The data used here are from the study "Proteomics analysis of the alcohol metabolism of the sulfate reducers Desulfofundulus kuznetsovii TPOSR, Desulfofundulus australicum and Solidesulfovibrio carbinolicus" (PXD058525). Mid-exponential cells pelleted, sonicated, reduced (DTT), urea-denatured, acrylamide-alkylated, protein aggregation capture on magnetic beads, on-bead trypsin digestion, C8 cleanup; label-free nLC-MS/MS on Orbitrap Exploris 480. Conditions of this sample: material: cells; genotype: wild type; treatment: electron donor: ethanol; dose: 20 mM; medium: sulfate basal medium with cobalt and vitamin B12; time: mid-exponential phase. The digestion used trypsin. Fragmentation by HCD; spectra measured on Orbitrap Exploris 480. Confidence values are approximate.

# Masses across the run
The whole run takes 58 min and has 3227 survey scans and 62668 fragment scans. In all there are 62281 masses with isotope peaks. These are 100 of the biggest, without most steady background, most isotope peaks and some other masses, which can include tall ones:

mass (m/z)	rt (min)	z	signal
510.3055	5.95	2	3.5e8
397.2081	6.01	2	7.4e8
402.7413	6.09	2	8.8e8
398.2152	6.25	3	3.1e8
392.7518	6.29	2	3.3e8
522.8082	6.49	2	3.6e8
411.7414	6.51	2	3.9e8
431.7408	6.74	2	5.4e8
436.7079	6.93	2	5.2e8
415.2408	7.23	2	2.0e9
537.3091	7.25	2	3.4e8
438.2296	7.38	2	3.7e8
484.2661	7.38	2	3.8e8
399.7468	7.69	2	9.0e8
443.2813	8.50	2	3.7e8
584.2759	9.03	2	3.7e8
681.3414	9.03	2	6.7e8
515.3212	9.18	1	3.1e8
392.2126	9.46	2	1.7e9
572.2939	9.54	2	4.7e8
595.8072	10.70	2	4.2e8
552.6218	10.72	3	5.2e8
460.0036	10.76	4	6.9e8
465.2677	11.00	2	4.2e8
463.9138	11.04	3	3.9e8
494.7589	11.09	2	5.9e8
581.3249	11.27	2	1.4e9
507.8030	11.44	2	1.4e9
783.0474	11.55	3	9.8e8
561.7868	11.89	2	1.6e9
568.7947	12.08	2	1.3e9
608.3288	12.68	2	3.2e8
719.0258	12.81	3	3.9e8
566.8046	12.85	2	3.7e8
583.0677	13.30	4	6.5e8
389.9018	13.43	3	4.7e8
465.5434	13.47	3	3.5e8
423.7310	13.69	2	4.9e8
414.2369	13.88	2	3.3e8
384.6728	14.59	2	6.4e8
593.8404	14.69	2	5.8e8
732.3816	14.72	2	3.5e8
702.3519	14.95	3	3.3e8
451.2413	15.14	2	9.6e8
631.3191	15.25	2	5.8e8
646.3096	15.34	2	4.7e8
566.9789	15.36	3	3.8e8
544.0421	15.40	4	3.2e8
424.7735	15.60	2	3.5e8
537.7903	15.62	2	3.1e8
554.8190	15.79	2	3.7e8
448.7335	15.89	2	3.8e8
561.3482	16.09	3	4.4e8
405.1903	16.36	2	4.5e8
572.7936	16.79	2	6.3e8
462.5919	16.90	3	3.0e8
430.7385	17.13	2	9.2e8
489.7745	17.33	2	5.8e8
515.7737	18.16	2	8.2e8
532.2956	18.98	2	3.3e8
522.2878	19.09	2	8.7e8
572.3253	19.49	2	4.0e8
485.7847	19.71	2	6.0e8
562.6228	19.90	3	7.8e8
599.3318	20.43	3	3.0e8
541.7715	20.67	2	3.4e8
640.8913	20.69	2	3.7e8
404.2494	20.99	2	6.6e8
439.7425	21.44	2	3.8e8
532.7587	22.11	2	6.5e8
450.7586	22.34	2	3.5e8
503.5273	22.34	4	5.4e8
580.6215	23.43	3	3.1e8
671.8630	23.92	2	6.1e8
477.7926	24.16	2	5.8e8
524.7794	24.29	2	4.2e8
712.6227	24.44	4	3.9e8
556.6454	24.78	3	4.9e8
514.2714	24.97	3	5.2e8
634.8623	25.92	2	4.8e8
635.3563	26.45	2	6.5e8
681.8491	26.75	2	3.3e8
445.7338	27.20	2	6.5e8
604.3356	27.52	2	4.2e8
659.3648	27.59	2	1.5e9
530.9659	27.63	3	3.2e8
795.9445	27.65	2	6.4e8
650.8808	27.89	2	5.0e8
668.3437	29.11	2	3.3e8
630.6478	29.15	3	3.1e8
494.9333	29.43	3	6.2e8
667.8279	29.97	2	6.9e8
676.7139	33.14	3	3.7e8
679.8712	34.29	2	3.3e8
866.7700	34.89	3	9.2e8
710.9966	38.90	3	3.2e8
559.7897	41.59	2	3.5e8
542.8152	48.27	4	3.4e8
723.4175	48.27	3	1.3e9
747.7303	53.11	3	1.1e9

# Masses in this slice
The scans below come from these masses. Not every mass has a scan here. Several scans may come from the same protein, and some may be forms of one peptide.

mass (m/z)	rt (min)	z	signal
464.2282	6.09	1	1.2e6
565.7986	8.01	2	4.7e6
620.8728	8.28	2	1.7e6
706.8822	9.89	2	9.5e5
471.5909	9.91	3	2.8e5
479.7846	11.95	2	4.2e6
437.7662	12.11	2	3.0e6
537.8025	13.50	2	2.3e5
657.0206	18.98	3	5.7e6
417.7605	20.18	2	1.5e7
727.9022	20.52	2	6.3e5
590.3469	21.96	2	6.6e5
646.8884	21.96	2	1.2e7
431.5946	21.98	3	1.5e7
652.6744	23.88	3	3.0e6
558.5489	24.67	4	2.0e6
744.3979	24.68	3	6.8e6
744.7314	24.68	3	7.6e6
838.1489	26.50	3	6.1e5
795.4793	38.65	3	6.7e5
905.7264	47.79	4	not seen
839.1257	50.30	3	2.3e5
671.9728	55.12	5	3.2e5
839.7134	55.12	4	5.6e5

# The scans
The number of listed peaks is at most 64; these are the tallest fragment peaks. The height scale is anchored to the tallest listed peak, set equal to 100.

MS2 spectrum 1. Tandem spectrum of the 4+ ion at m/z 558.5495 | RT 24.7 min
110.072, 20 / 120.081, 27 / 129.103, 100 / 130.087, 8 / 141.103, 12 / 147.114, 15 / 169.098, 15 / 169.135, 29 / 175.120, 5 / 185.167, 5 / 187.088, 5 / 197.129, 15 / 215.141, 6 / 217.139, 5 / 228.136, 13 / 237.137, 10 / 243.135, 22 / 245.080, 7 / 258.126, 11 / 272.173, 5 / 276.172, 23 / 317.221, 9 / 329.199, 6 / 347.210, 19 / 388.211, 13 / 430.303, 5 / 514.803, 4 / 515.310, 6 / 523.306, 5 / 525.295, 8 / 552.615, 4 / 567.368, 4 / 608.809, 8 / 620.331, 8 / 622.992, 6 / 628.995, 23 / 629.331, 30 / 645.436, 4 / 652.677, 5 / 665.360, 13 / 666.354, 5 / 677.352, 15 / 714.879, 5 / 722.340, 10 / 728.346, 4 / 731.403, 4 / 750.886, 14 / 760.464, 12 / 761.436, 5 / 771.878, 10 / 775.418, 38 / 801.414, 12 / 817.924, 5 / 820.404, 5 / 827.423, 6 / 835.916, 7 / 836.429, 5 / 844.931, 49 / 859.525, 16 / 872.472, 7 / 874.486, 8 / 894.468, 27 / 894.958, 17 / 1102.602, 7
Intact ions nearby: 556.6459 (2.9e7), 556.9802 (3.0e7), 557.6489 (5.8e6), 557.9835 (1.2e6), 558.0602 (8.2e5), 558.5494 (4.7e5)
Match: FKAPVSTFGGHGYDSLHLAVK (99%)
Peak identities:
147.11: y1
317.22: y3
430.30: y4
567.37: y5
1102.60: y10
620.33: y11²⁺
677.35: y13²⁺
750.89: y14²⁺
801.41: y15²⁺
844.93: y16²⁺
894.47: y17²⁺
629.00: y18³⁺
652.68: y19³⁺
276.17: b2
347.21: b3
272.17: b5²⁺
731.40: b7
129.10: y1-H2O
130.09: y1-NH3
835.92: y16-H2O²⁺
836.43: y16-NH3²⁺
329.20: b3-H2O
110.07: immonium H
120.08: immonium F
629.33: y18³⁺ 13C

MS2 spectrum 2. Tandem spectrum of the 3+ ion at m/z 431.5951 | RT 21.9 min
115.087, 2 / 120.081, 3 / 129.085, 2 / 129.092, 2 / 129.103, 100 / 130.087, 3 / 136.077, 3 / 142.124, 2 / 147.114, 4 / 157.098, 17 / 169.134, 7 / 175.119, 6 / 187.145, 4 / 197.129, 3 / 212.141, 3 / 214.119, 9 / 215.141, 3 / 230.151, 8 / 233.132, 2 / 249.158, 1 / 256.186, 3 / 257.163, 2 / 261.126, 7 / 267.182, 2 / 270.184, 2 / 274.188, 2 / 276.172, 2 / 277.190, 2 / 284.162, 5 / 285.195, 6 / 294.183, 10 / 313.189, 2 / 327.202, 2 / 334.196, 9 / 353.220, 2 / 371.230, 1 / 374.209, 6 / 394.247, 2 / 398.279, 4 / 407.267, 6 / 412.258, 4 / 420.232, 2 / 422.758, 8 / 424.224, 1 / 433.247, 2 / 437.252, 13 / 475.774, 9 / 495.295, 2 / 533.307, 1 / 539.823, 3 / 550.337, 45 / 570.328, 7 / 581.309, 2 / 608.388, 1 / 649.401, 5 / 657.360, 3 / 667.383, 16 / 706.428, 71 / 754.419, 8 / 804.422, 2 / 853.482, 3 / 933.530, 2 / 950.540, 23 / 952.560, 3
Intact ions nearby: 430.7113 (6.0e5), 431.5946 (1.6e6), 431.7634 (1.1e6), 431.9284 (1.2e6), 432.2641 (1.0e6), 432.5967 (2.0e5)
Match: ITKPVSPYIFK (99%)
Peak identities:
147.11: y1
294.18: y2
407.27: y3
570.33: y4
667.38: y5
334.20: y5²⁺
754.42: y6
853.48: y7
950.54: y8
475.77: y8²⁺
539.82: y9²⁺
215.14: b2
270.18: b5²⁺
129.10: y1-H2O
130.09: y1-NH3
276.17: y2-H2O
197.13: b2-H2O
608.39: b6-H2O
706.43: b7-NH3
353.22: b7-H2O²⁺
187.15: a2
284.16: PVS internal
327.20: TKP internal
374.21: PYI internal
412.26: KPVS internal
424.22: YIF internal
120.08: immonium F
136.08: immonium Y
Another precursor seems to contribute: GVGVLYVR, 2+, precursor 431.76. Ions: b2 157.10, y1 175.12, b3 214.12, y2 274.19, b4 313.19, y3 437.25, y4 550.34

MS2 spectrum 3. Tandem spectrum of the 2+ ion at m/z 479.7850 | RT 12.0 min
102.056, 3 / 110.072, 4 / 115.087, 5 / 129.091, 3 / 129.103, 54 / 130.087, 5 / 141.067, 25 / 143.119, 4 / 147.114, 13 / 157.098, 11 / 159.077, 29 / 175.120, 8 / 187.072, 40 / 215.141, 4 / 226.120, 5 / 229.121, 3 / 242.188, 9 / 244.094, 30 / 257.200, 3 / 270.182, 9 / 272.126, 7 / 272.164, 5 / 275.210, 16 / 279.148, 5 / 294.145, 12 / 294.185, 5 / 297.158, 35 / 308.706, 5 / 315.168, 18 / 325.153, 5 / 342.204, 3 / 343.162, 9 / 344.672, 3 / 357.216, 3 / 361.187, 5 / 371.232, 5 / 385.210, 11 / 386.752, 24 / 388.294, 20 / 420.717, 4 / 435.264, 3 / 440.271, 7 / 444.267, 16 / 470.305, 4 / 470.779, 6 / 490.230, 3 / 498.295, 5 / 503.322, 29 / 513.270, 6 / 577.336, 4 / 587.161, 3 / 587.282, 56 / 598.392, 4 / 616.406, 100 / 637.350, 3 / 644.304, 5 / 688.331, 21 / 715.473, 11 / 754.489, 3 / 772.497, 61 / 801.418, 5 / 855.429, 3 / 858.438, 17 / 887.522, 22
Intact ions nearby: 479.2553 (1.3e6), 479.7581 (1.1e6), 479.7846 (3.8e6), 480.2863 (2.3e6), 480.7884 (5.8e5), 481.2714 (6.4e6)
Match: ADGVIDLKK (99%)
Peak identities:
147.11: y1
275.21: y2
388.29: y3
503.32: y4
616.41: y5
308.71: y5²⁺
715.47: y6
772.50: y7
386.75: y7²⁺
887.52: y8
444.27: y8²⁺
187.07: b2
244.09: b3
343.16: b4
129.10: y1-H2O
130.09: y1-NH3
257.20: y2-H2O
598.39: y5-H2O
754.49: y7-H2O
435.26: y8-H2O²⁺
325.15: b4-H2O
159.08: a2
315.17: a4
470.78: prec-H2O²⁺
229.12: ID internal
242.19: LK internal
272.13: DGV internal
342.20: IDL internal
357.22: DLK internal
385.21: DGVI internal
Another precursor seems to contribute: VGLTPEGER, 2+, precursor 479.26. Ions: b2 157.10, y1 175.12, b3 270.18, y3 361.19, b4 371.23, y4 490.23, y5 587.28, y6 688.33, y7 801.42, y8 858.44

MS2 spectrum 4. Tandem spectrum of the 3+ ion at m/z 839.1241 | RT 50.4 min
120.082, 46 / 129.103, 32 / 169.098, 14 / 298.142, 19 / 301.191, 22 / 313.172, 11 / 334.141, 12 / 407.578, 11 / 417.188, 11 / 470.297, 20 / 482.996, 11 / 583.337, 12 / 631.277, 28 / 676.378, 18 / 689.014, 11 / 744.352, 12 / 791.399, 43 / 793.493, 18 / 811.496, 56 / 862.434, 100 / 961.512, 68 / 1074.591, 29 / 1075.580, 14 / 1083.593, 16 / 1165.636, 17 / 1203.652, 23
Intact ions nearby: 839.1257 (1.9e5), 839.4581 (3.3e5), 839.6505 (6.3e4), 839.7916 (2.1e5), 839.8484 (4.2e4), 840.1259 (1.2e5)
Match: EVLKELVPAEGFELVADEVFGPK (90%)
Peak identities:
301.19: y3
676.38: y6
791.40: y7
862.43: y8
961.51: y9
1074.59: y10
1203.65: y11
470.30: b4
811.50: b7
1165.64: b11
583.34: b11²⁺
129.10: y1-H2O
793.49: b7-H2O
169.10: PA internal
298.14: PAE internal
334.14: EGF internal
631.28: PAEGFE internal
120.08: immonium F

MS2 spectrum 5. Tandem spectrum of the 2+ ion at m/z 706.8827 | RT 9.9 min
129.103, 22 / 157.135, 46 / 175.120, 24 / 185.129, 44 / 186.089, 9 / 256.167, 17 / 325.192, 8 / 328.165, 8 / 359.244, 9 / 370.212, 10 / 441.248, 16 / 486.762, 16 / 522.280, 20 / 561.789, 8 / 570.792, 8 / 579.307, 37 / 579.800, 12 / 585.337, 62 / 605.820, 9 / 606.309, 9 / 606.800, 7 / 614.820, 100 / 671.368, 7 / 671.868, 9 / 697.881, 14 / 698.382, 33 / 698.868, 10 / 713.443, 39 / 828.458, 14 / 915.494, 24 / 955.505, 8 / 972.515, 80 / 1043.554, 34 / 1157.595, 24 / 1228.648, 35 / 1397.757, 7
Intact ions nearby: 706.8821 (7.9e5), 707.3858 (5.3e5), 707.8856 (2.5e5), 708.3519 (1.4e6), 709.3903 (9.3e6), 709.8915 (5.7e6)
Match: AIANAGSDKPEAIR (99%)
Peak identities:
175.12: y1
359.24: y3
585.34: y5
713.44: y6
828.46: y7
915.49: y8
972.52: y9
486.76: y9²⁺
1043.55: y10
522.28: y10²⁺
1157.60: y11
579.31: y11²⁺
1228.65: y12
614.82: y12²⁺
671.37: y13²⁺
185.13: b2
256.17: b3
370.21: b4
441.25: b5
570.79: y11-NH3²⁺
605.82: y12-H2O²⁺
606.31: y12-NH3²⁺
157.14: a2
697.88: prec-H2O²⁺
186.09: AN internal
671.87: y13²⁺ 13C

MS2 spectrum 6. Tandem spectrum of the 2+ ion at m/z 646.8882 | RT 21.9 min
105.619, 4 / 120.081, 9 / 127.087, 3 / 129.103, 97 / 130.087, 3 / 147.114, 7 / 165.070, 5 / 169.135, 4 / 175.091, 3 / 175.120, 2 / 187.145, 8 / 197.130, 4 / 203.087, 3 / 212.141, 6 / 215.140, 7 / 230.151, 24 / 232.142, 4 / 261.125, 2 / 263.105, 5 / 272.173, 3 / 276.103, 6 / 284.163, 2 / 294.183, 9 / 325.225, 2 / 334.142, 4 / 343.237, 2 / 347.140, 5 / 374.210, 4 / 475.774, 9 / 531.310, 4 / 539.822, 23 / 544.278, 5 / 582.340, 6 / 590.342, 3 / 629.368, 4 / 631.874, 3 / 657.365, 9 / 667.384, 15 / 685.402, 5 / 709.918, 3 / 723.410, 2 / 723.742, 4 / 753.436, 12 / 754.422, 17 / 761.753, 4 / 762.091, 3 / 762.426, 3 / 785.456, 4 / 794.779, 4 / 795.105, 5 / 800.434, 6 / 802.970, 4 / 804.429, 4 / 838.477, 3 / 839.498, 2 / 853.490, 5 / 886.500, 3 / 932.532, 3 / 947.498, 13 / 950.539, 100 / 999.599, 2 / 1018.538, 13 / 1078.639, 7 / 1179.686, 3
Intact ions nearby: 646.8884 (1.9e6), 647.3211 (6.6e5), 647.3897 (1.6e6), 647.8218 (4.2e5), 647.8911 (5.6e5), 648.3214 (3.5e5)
Same neutral mass as scan 2, in a different charge state and at about the same time. Shared peaks include scan 2's y1, y2, y5, y6, y7, y8, y8²⁺ and y9²⁺.
Match: ITKPVSPYIFK (99%)
Peak identities:
147.11: y1
294.18: y2
667.38: y5
754.42: y6
853.49: y7
950.54: y8
475.77: y8²⁺
1078.64: y9
539.82: y9²⁺
1179.69: y10
590.34: y10²⁺
215.14: b2
343.24: b3
886.50: b8
999.60: b9
129.10: y1-H2O
130.09: y1-NH3
932.53: y8-H2O
531.31: y9-NH3²⁺
197.13: b2-H2O
325.23: b3-H2O
187.15: a2
212.14: TK-H2O internal
230.15: TK internal
261.13: PY internal
284.16: PVS internal
374.21: PYI internal
544.28: PVSPY internal
657.37: PVSPYI internal
120.08: immonium F
Another precursor seems to contribute: M(+15.99)QAFDTAQLPR, 2+, precursor 647.32. Ions: y1 175.12, y2 272.17, b2 276.10, b3 347.14, y6 685.40, y7 800.43, y8 947.50, y9 1018.54

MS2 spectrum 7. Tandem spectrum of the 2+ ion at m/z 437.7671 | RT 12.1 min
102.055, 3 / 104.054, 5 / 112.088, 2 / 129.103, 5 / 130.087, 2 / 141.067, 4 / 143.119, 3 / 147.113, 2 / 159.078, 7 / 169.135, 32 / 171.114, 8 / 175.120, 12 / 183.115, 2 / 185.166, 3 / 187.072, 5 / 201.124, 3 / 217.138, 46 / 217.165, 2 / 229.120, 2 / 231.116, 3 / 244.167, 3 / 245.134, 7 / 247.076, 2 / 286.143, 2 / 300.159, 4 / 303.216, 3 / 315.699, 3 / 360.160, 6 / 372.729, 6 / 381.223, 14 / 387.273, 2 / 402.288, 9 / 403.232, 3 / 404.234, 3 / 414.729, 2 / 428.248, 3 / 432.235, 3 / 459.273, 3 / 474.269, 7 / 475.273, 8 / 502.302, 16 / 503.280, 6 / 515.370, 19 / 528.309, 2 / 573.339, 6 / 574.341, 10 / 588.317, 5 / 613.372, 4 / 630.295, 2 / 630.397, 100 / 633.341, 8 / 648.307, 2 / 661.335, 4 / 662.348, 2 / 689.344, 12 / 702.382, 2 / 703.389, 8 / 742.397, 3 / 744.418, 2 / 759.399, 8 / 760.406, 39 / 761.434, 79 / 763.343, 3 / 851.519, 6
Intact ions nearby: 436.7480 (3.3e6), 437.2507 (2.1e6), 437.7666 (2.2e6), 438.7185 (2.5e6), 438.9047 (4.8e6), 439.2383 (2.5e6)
Match: IMDIVRK (99%)
Peak identities:
147.11: y1
303.22: y2
402.29: y3
515.37: y4
630.40: y5
315.70: y5²⁺
761.43: y6
381.22: y6²⁺
245.13: b2
360.16: b3
129.10: y1-H2O
130.09: y1-NH3
613.37: y5-NH3
744.42: y6-NH3
217.14: a2
201.12: DI-CO internal
229.12: DI internal
247.08: MD internal
104.05: immonium M
112.09: immonium R-NH3
Another precursor seems to contribute: IGEVAVER, 2+, precursor 436.75. Ions: b2 171.11, y1 175.12, b3 300.16, y3 403.23, y4 474.27, y5 573.34, y6 702.38, y7 759.40

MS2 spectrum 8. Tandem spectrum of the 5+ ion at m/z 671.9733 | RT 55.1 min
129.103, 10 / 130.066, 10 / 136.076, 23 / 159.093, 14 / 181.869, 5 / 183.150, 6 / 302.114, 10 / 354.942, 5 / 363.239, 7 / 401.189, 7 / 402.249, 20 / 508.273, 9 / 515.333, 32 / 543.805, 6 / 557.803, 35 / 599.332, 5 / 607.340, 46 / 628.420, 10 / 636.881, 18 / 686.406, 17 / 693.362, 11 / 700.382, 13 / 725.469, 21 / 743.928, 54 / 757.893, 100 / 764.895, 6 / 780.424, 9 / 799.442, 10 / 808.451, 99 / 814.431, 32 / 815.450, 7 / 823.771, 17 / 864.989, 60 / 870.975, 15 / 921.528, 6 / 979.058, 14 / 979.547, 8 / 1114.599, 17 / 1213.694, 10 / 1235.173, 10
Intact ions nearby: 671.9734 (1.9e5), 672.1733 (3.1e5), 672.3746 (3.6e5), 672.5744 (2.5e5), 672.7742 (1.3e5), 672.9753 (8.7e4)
Match: unassigned

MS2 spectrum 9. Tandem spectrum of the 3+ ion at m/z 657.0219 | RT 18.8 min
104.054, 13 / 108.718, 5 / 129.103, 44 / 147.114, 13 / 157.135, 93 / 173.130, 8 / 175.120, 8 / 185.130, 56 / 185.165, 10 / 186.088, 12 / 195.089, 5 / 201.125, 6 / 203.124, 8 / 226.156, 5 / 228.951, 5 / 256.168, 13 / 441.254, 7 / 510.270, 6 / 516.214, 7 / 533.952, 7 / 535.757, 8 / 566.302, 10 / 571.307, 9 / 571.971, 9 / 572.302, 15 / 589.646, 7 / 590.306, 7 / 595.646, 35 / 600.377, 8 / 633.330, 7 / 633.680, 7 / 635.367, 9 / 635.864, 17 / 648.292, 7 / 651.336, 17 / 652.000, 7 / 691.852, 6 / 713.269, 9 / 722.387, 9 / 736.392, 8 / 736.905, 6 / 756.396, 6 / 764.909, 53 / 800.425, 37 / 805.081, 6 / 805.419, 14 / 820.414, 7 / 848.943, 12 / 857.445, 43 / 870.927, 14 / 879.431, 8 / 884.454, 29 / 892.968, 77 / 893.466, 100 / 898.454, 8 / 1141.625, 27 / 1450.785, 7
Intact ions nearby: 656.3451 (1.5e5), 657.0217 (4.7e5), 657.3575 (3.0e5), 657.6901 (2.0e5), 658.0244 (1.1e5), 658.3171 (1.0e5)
Against scan 5, the neutral mass is about 556.29 Da heavier. Shared peaks include that scan's b2, b3 and b5. Shifted by that mass, divided by the ion's charge: scan 5's y5 to 1141.63 (y10 here), y9²⁺ to 764.91 (y14²⁺ here), y10²⁺ to 800.43 (y15²⁺ here), y11²⁺ to 857.45 (y16²⁺ here), y12²⁺ to 892.97 (y17²⁺ here).
Match: AIANAGSDKPEAIRDALEK (90%)
Peak identities:
147.11: y1
1141.63: y10
635.37: y11²⁺
736.39: y13²⁺
764.91: y14²⁺
800.43: y15²⁺
857.45: y16²⁺
571.97: y16³⁺
892.97: y17²⁺
595.65: y17³⁺
185.13: b2
256.17: b3
441.25: b5
129.10: y1-H2O
756.40: y14-NH3²⁺
848.94: y16-NH3²⁺
884.45: y17-NH3²⁺
157.14: a2
651.34: prec-NH3³⁺
186.09: AN internal
226.16: KP internal
572.30: y16³⁺ 13C
893.47: y17²⁺ 13C

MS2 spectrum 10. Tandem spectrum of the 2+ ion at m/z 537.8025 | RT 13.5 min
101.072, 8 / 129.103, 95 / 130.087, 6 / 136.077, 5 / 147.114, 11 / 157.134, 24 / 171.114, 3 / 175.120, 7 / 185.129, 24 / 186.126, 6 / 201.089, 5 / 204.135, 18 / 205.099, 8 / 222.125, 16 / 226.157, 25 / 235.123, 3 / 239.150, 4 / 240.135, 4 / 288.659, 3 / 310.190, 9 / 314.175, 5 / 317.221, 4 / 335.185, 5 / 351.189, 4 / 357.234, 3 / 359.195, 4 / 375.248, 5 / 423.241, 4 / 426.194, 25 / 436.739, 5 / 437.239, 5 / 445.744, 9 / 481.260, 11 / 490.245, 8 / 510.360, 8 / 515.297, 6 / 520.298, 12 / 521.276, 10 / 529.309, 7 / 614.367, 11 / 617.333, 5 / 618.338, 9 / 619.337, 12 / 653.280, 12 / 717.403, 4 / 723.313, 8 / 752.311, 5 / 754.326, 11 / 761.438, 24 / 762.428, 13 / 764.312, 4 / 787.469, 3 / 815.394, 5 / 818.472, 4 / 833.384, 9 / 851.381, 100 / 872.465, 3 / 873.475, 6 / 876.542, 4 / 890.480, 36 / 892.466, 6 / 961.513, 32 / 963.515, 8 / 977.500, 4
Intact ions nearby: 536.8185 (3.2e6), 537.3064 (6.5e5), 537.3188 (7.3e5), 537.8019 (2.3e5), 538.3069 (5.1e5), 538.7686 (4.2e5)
Match: IAEFVRPDK (99%)
Peak identities:
147.11: y1
359.20: y3
515.30: y4
614.37: y5
761.44: y6
890.48: y7
445.74: y7²⁺
961.51: y8
481.26: y8²⁺
185.13: b2
314.18: b3
129.10: y1-H2O
130.09: y1-NH3
872.47: y7-H2O
436.74: y7-H2O²⁺
157.13: a2
437.24: y7-H2O²⁺ 13C

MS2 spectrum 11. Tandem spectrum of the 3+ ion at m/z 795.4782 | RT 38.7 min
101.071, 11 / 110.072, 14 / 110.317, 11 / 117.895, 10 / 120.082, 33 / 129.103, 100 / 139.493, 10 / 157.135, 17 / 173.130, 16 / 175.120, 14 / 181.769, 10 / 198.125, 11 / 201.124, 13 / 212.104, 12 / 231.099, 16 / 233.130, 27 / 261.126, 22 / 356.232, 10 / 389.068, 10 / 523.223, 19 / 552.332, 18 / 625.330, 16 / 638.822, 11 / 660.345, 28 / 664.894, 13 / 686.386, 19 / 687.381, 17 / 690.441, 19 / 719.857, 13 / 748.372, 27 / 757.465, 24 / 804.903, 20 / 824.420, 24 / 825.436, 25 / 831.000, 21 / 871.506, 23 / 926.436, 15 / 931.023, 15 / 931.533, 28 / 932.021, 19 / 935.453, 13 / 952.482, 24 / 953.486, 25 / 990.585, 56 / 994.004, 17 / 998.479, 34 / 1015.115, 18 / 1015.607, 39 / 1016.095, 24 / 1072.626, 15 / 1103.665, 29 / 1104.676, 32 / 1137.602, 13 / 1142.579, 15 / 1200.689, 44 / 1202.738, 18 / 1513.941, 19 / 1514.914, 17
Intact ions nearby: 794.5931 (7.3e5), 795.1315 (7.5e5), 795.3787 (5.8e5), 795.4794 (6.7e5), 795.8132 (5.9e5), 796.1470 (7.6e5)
Match: KLNPALSFPTIVIGDKVIVGFR (90%)
Peak identities:
175.12: y1
690.44: y6
990.59: y9
1103.67: y10
552.33: y10²⁺
1202.74: y11
1513.94: y14
757.47: y14²⁺
831.00: y15²⁺
1015.12: y19²⁺
356.23: b3
871.51: b8
120.08: immonium F
1104.68: y10 13C

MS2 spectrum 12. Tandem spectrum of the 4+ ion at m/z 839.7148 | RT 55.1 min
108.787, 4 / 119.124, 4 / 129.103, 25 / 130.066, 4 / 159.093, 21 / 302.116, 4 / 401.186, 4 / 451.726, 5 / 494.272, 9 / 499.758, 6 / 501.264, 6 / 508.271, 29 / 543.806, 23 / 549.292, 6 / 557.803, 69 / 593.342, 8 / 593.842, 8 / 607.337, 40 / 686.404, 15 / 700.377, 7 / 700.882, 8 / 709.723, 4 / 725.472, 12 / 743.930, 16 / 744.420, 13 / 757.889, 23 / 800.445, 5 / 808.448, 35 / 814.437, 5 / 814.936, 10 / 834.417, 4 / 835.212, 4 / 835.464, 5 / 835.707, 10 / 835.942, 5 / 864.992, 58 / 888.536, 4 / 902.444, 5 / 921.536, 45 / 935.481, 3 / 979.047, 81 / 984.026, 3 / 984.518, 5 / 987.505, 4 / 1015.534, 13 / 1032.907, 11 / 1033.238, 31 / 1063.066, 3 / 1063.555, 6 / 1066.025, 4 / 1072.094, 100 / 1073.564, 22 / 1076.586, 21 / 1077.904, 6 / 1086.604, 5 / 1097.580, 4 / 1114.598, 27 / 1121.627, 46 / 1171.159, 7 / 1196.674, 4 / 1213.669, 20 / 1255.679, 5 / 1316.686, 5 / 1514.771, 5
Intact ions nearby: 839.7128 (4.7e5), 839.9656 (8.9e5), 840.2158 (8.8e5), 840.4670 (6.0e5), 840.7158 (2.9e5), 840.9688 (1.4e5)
Match: none found

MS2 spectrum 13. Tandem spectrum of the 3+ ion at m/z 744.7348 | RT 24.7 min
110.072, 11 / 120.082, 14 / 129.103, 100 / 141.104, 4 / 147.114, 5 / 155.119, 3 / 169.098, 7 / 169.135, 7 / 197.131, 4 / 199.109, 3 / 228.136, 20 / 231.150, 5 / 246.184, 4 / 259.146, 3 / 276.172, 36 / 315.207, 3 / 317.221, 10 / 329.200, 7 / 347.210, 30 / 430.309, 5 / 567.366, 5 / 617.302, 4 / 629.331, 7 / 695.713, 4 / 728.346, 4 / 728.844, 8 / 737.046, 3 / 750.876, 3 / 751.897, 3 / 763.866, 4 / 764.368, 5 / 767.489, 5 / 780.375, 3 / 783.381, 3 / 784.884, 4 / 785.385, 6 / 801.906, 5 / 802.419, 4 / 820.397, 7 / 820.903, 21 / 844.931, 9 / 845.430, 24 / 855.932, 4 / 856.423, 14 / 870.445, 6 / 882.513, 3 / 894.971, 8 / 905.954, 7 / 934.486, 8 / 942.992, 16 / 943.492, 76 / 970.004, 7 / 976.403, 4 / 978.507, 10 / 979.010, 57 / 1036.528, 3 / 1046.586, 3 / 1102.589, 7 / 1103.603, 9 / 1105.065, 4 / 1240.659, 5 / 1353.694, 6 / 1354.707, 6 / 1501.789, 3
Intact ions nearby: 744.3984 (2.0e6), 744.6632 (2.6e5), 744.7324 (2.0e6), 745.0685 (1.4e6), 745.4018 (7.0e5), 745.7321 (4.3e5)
Match: FKAPVSTFGGHGYDSLHLAVK via the M+1 peak (99%)
Peak identities:
147.11: y1
246.18: y2
317.22: y3
430.31: y4
567.37: y5
767.49: y7
882.51: y8
1102.59: y10
1353.69: y13
750.88: y14²⁺
844.93: y16²⁺
942.99: y18²⁺
978.51: y19²⁺
276.17: b2
347.21: b3
129.10: y1-H2O
934.49: y18-NH3²⁺
970.00: y19-NH3²⁺
259.15: b2-NH3
329.20: b3-H2O
110.07: immonium H
120.08: immonium F
845.43: y16²⁺ 13C
943.49: y18²⁺ 13C
979.01: y19²⁺ 13C
1354.71: y13 13C

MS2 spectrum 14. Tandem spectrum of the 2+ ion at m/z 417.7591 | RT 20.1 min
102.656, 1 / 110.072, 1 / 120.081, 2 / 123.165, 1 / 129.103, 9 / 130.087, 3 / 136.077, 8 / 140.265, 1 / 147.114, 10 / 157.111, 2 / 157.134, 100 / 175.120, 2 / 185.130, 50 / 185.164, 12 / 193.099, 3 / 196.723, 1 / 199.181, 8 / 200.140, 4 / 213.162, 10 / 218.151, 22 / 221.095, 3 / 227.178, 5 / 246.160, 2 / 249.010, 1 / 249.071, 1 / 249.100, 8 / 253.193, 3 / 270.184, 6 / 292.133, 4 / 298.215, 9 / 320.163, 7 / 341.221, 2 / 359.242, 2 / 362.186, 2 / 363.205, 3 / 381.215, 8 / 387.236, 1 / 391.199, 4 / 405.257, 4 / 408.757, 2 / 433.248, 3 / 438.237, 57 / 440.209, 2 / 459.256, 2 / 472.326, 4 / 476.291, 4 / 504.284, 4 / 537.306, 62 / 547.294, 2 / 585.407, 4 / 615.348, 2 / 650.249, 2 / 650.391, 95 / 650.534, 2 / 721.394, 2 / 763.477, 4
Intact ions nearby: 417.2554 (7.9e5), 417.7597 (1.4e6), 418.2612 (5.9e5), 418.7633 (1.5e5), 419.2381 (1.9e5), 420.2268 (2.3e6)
Match: ALLVGYAK (99%)
Peak identities:
147.11: y1
218.15: y2
381.22: y3
438.24: y4
537.31: y5
650.39: y6
763.48: y7
185.13: b2
298.22: b3
129.10: y1-H2O
130.09: y1-NH3
200.14: y2-H2O
363.21: y3-H2O
157.13: a2
408.76: prec-H2O²⁺
185.16: LV-CO internal
193.10: GY-CO internal
199.18: LL-CO internal
213.16: LV internal
221.10: GY internal
227.18: LL internal
270.18: LVG internal
292.13: GYA internal
320.16: VGY internal
391.20: VGYA internal
433.25: LVGY internal
136.08: immonium Y

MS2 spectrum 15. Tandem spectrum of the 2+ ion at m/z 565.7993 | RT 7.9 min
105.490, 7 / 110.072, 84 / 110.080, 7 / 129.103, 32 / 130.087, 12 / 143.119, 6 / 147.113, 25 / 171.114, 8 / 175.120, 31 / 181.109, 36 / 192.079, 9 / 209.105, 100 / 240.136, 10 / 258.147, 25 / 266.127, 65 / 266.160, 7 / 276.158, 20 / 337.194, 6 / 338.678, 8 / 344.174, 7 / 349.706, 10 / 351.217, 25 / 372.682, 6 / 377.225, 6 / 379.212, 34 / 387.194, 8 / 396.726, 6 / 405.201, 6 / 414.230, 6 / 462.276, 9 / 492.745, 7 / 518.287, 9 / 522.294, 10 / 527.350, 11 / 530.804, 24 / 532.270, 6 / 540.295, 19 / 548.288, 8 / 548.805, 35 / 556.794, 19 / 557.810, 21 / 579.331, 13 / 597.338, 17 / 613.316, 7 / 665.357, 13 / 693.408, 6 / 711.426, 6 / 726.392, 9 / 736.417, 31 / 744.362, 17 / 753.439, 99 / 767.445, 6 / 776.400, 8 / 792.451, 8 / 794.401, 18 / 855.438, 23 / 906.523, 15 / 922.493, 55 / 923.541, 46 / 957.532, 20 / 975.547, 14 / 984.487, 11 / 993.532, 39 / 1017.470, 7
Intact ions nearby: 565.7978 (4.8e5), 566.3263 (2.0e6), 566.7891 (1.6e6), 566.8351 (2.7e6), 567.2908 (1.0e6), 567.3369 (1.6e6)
Match: HAKEFLEEK (99%)
Peak identities:
147.11: y1
276.16: y2
405.20: y3
518.29: y4
665.36: y5
794.40: y6
922.49: y7
993.53: y8
209.11: b2
337.19: b3
613.32: b5
726.39: b6
855.44: b7
984.49: b8
492.75: b8²⁺
129.10: y1-H2O
130.09: y1-NH3
258.15: y2-H2O
387.19: y3-H2O
776.40: y6-H2O
181.11: a2
556.79: prec-H2O²⁺
110.07: immonium H

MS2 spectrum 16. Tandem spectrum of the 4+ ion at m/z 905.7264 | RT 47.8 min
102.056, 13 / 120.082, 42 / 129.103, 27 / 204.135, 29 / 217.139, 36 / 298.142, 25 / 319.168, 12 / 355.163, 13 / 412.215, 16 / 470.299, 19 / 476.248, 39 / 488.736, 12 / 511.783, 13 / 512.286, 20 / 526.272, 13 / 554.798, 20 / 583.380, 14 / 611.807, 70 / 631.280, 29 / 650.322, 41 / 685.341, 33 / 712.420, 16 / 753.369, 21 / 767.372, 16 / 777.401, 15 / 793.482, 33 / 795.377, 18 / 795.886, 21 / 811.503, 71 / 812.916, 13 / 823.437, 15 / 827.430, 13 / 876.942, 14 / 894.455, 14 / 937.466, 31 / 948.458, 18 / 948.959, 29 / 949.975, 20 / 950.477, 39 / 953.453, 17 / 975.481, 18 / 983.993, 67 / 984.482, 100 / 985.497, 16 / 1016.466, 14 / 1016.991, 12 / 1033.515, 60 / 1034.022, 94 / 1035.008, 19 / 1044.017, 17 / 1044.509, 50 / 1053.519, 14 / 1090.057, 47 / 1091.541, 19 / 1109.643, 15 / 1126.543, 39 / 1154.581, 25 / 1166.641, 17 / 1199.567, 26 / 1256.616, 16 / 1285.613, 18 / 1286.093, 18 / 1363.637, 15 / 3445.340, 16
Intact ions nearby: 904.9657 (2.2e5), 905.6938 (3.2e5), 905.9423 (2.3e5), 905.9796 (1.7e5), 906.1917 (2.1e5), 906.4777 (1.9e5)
Match: EVLKELVPAEGFELVADEVFGPKDTDMTAQLTK (90%)
Peak identities:
948.46: y17²⁺
983.99: y18²⁺
1033.52: y19²⁺
1090.06: y20²⁺
1154.58: y21²⁺
1256.62: y23²⁺
470.30: b4
712.42: b6
811.50: b7
1044.51: b29³⁺
129.10: y1-H2O
793.48: b7-H2O
102.06: a1
298.14: PAE internal
355.16: PAEG internal
120.08: immonium F
948.96: y17²⁺ 13C
1034.02: y19²⁺ 13C

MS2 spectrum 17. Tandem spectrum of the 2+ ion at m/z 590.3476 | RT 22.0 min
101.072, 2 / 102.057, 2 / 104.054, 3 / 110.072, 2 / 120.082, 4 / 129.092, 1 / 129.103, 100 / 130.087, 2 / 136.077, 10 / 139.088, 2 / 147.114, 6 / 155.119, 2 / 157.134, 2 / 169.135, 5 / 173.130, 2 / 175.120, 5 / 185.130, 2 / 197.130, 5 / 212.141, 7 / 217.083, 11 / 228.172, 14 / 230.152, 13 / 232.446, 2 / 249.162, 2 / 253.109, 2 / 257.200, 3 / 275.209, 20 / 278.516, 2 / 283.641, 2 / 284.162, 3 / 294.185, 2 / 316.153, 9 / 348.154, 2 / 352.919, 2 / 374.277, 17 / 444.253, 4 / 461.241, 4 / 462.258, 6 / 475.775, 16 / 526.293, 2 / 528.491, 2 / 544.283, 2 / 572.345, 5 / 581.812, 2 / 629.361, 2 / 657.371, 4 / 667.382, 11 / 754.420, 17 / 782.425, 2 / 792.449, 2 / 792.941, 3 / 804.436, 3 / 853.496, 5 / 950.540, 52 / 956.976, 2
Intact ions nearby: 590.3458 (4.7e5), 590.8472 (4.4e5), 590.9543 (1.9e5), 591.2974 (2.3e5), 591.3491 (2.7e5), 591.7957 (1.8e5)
Relative to scan 6, the neutral mass is about 113.08 Da lighter. The two peak together, so the shorter may have broken off the longer in the ion source. The peaks in common include that scan's y1, y2, y5, y6, y7, y8 and y8²⁺. Moved by the same mass: scan 6's b3 to 230.15 (b2 here).
Match: TKPVSPYIFK (99%)
Peak identities:
147.11: y1
294.19: y2
667.38: y5
754.42: y6
853.50: y7
950.54: y8
475.78: y8²⁺
230.15: b2
129.10: y1-H2O
130.09: y1-NH3
212.14: b2-H2O
284.16: PVS internal
461.24: SPYI internal
544.28: PVSPY internal
657.37: PVSPYI internal
120.08: immonium F
136.08: immonium Y

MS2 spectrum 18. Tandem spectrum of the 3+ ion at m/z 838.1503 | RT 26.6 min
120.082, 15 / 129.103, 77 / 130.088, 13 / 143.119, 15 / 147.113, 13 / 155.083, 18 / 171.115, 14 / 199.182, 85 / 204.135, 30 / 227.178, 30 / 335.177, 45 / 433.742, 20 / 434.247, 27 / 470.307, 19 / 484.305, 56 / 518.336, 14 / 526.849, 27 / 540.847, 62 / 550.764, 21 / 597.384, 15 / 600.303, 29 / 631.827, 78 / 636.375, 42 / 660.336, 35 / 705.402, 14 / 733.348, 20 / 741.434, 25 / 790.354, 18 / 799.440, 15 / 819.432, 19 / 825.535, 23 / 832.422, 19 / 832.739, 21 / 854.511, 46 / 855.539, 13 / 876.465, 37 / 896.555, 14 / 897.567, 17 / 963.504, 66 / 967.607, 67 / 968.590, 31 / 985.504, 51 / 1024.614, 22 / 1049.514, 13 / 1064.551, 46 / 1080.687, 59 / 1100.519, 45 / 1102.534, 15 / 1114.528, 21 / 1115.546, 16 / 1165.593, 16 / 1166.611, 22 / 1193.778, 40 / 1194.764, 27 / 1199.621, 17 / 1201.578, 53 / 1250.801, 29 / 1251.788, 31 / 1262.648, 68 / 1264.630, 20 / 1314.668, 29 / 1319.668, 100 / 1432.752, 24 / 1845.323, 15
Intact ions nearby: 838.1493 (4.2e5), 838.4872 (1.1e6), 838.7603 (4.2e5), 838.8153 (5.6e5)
Match: LIKKENVAAILGPTTSGNSLAVMGK (99%)
Peak identities:
147.11: y1
204.14: y2
335.18: y3
434.25: y4
705.40: y7
819.43: y8
876.47: y9
963.50: y10
1064.55: y11
1165.59: y12
1262.65: y13
631.83: y13²⁺
1319.67: y14
660.34: y14²⁺
1432.75: y15
227.18: b2
825.54: b7
896.56: b8
967.61: b9
484.31: b9²⁺
1080.69: b10
540.85: b10²⁺
1193.78: b11
597.38: b11²⁺
1250.80: b12
129.10: y1-H2O
130.09: y1-NH3
199.18: a2
143.12: VA-CO internal
155.08: GP internal
171.12: VA internal

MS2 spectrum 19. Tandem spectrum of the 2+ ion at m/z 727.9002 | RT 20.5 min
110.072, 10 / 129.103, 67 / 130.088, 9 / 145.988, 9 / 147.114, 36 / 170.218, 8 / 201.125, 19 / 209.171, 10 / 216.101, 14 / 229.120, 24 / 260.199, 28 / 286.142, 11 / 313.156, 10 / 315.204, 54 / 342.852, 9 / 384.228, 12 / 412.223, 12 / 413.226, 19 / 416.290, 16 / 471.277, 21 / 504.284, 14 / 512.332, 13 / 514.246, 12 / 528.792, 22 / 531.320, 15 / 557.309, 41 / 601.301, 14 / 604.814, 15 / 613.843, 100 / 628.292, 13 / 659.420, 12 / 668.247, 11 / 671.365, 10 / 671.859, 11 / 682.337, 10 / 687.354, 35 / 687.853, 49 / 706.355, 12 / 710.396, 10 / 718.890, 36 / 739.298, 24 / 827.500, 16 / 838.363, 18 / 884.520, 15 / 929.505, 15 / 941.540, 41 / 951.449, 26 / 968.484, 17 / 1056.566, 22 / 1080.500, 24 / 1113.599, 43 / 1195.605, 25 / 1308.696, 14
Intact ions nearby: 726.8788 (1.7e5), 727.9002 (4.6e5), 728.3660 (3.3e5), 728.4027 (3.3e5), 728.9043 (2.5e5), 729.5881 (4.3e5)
Match: LDLGDGGPAKDGVLK (99%)
Peak identities:
147.11: y1
260.20: y2
416.29: y4
531.32: y5
659.42: y6
827.50: y8
884.52: y9
941.54: y10
471.28: y10²⁺
1056.57: y11
528.79: y11²⁺
1113.60: y12
557.31: y12²⁺
613.84: y13²⁺
671.37: y14²⁺
229.12: b2
514.25: b5
628.29: b7
1195.61: b13
1308.70: b14
129.10: y1-H2O
130.09: y1-NH3
201.13: a2
718.89: prec-H2O²⁺
286.14: DLG internal
412.22: PAKD internal

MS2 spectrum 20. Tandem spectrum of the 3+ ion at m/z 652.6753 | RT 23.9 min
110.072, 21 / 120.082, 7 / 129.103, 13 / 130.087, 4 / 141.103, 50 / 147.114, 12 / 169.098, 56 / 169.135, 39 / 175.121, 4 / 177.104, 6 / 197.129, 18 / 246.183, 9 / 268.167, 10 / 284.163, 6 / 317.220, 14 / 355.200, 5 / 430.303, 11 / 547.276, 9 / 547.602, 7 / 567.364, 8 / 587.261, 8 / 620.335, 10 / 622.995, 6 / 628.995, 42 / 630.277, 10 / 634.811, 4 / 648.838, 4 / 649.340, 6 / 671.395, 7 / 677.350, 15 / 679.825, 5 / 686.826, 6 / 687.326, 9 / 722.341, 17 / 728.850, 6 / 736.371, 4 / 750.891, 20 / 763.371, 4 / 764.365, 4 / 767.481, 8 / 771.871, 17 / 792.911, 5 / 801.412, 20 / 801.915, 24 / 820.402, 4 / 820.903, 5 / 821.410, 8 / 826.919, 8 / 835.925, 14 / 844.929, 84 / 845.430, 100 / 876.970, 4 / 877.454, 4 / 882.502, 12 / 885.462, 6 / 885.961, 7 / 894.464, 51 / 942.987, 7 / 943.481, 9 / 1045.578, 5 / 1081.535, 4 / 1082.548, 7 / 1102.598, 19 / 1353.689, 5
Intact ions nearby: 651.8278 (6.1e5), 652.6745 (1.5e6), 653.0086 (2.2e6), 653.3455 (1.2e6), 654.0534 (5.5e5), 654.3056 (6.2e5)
Compared with scan 1, the neutral mass is about 275.16 Da lighter. The peaks in common include that scan's y10, y11²⁺, y13²⁺, y14²⁺, y15²⁺, y16²⁺, y17²⁺ and y18³⁺.
Match: APVSTFGGHGYDSLHLAVK (99%)
Peak identities:
147.11: y1
246.18: y2
317.22: y3
430.30: y4
567.36: y5
767.48: y7
882.50: y8
1045.58: y9
1102.60: y10
620.34: y11²⁺
648.84: y12²⁺
1353.69: y13
677.35: y13²⁺
750.89: y14²⁺
801.41: y15²⁺
844.93: y16²⁺
894.46: y17²⁺
942.99: y18²⁺
629.00: y18³⁺
169.10: b2
268.17: b3
355.20: b4
820.40: b16²⁺
129.10: y1-H2O
130.09: y1-NH3
835.93: y16-H2O²⁺
885.46: y17-H2O²⁺
141.10: a2
169.14: PV-CO internal
197.13: PV internal
284.16: PVS internal
110.07: immonium H
120.08: immonium F
649.34: y12²⁺ 13C
801.92: y15²⁺ 13C
820.90: b16²⁺ 13C
821.41: b16²⁺ 13C2
845.43: y16²⁺ 13C
885.96: y17-H2O²⁺ 13C
943.48: y18²⁺ 13C

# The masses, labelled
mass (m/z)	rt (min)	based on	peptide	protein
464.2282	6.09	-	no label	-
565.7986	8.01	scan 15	HAKEFLEEK	Glutaredoxin family protein (A0A4P6HGF8)
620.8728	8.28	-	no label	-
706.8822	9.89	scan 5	AIANAGSDKPEAIR	ABC transporter substrate-binding protein (A0A4P6HI77)
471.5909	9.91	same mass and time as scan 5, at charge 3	AIANAGSDKPEAIR	ABC transporter substrate-binding protein (A0A4P6HI77)
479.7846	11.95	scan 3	ADGVIDLKK	Uncharacterized protein (A0A4P6HQW7)
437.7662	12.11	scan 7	IMDIVRK	Glutaredoxin family protein (A0A4P6HGF8)
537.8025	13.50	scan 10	IAEFVRPDK	Uncharacterized protein (A0A4P6HQW7)
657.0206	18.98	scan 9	AIANAGSDKPEAIRDALEK	ABC transporter substrate-binding protein (A0A4P6HI77)
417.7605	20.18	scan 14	ALLVGYAK	ABC transporter substrate-binding protein (A0A4P6HI77)
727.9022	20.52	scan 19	LDLGDGGPAKDGVLK	Uncharacterized protein (A0A4P6HQW7)
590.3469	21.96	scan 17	TKPVSPYIFK	ABC transporter substrate-binding protein (A0A4P6HI77)
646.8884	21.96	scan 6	ITKPVSPYIFK	ABC transporter substrate-binding protein (A0A4P6HI77)
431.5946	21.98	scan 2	ITKPVSPYIFK	ABC transporter substrate-binding protein (A0A4P6HI77)
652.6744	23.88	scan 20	APVSTFGGHGYDSLHLAVK	ABC transporter substrate-binding protein (A0A4P6HI77)
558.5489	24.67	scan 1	FKAPVSTFGGHGYDSLHLAVK	ABC transporter substrate-binding protein (A0A4P6HI77)
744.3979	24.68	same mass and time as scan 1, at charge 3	FKAPVSTFGGHGYDSLHLAVK	ABC transporter substrate-binding protein (A0A4P6HI77)
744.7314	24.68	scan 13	FKAPVSTFGGHGYDSLHLAVK via the M+1 peak	ABC transporter substrate-binding protein (A0A4P6HI77)
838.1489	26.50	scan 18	LIKKENVAAILGPTTSGNSLAVMGK	ABC transporter substrate-binding protein (A0A4P6HI77)
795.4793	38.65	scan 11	KLNPALSFPTIVIGDKVIVGFR	Glutaredoxin family protein (A0A4P6HGF8)
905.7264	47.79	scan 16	EVLKELVPAEGFELVADEVFGPKDTDMTAQLTK	ABC transporter substrate-binding protein (A0A4P6HI77)
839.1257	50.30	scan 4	EVLKELVPAEGFELVADEVFGPK	ABC transporter substrate-binding protein (A0A4P6HI77)
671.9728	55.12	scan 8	no label	-
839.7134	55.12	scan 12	no label	-

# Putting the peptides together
- Scans 1, 2, 4, 5, 6, 9, 13, 14, 16, 17, 18 and 20: 10 peptides of ABC transporter substrate-binding protein (C3Y92_04310, A0A4P6HI77, Solidesulfovibrio carbinolicus). These scans cover residues 87-111, 128-138, 177-209, 286-293 and 299-338 of its 379 residues.
- Scans 3, 10 and 19: 3 peptides of Uncharacterized protein (C3Y92_18470, A0A4P6HQW7, Solidesulfovibrio carbinolicus). These scans cover residues 2-10 and 29-52 of its 162 residues.
- Scans 7, 11 and 15: 3 peptides of Glutaredoxin family protein (C3Y92_02785, A0A4P6HGF8, Solidesulfovibrio carbinolicus). These scans cover residues 18-26 and 46-73 of its 86 residues.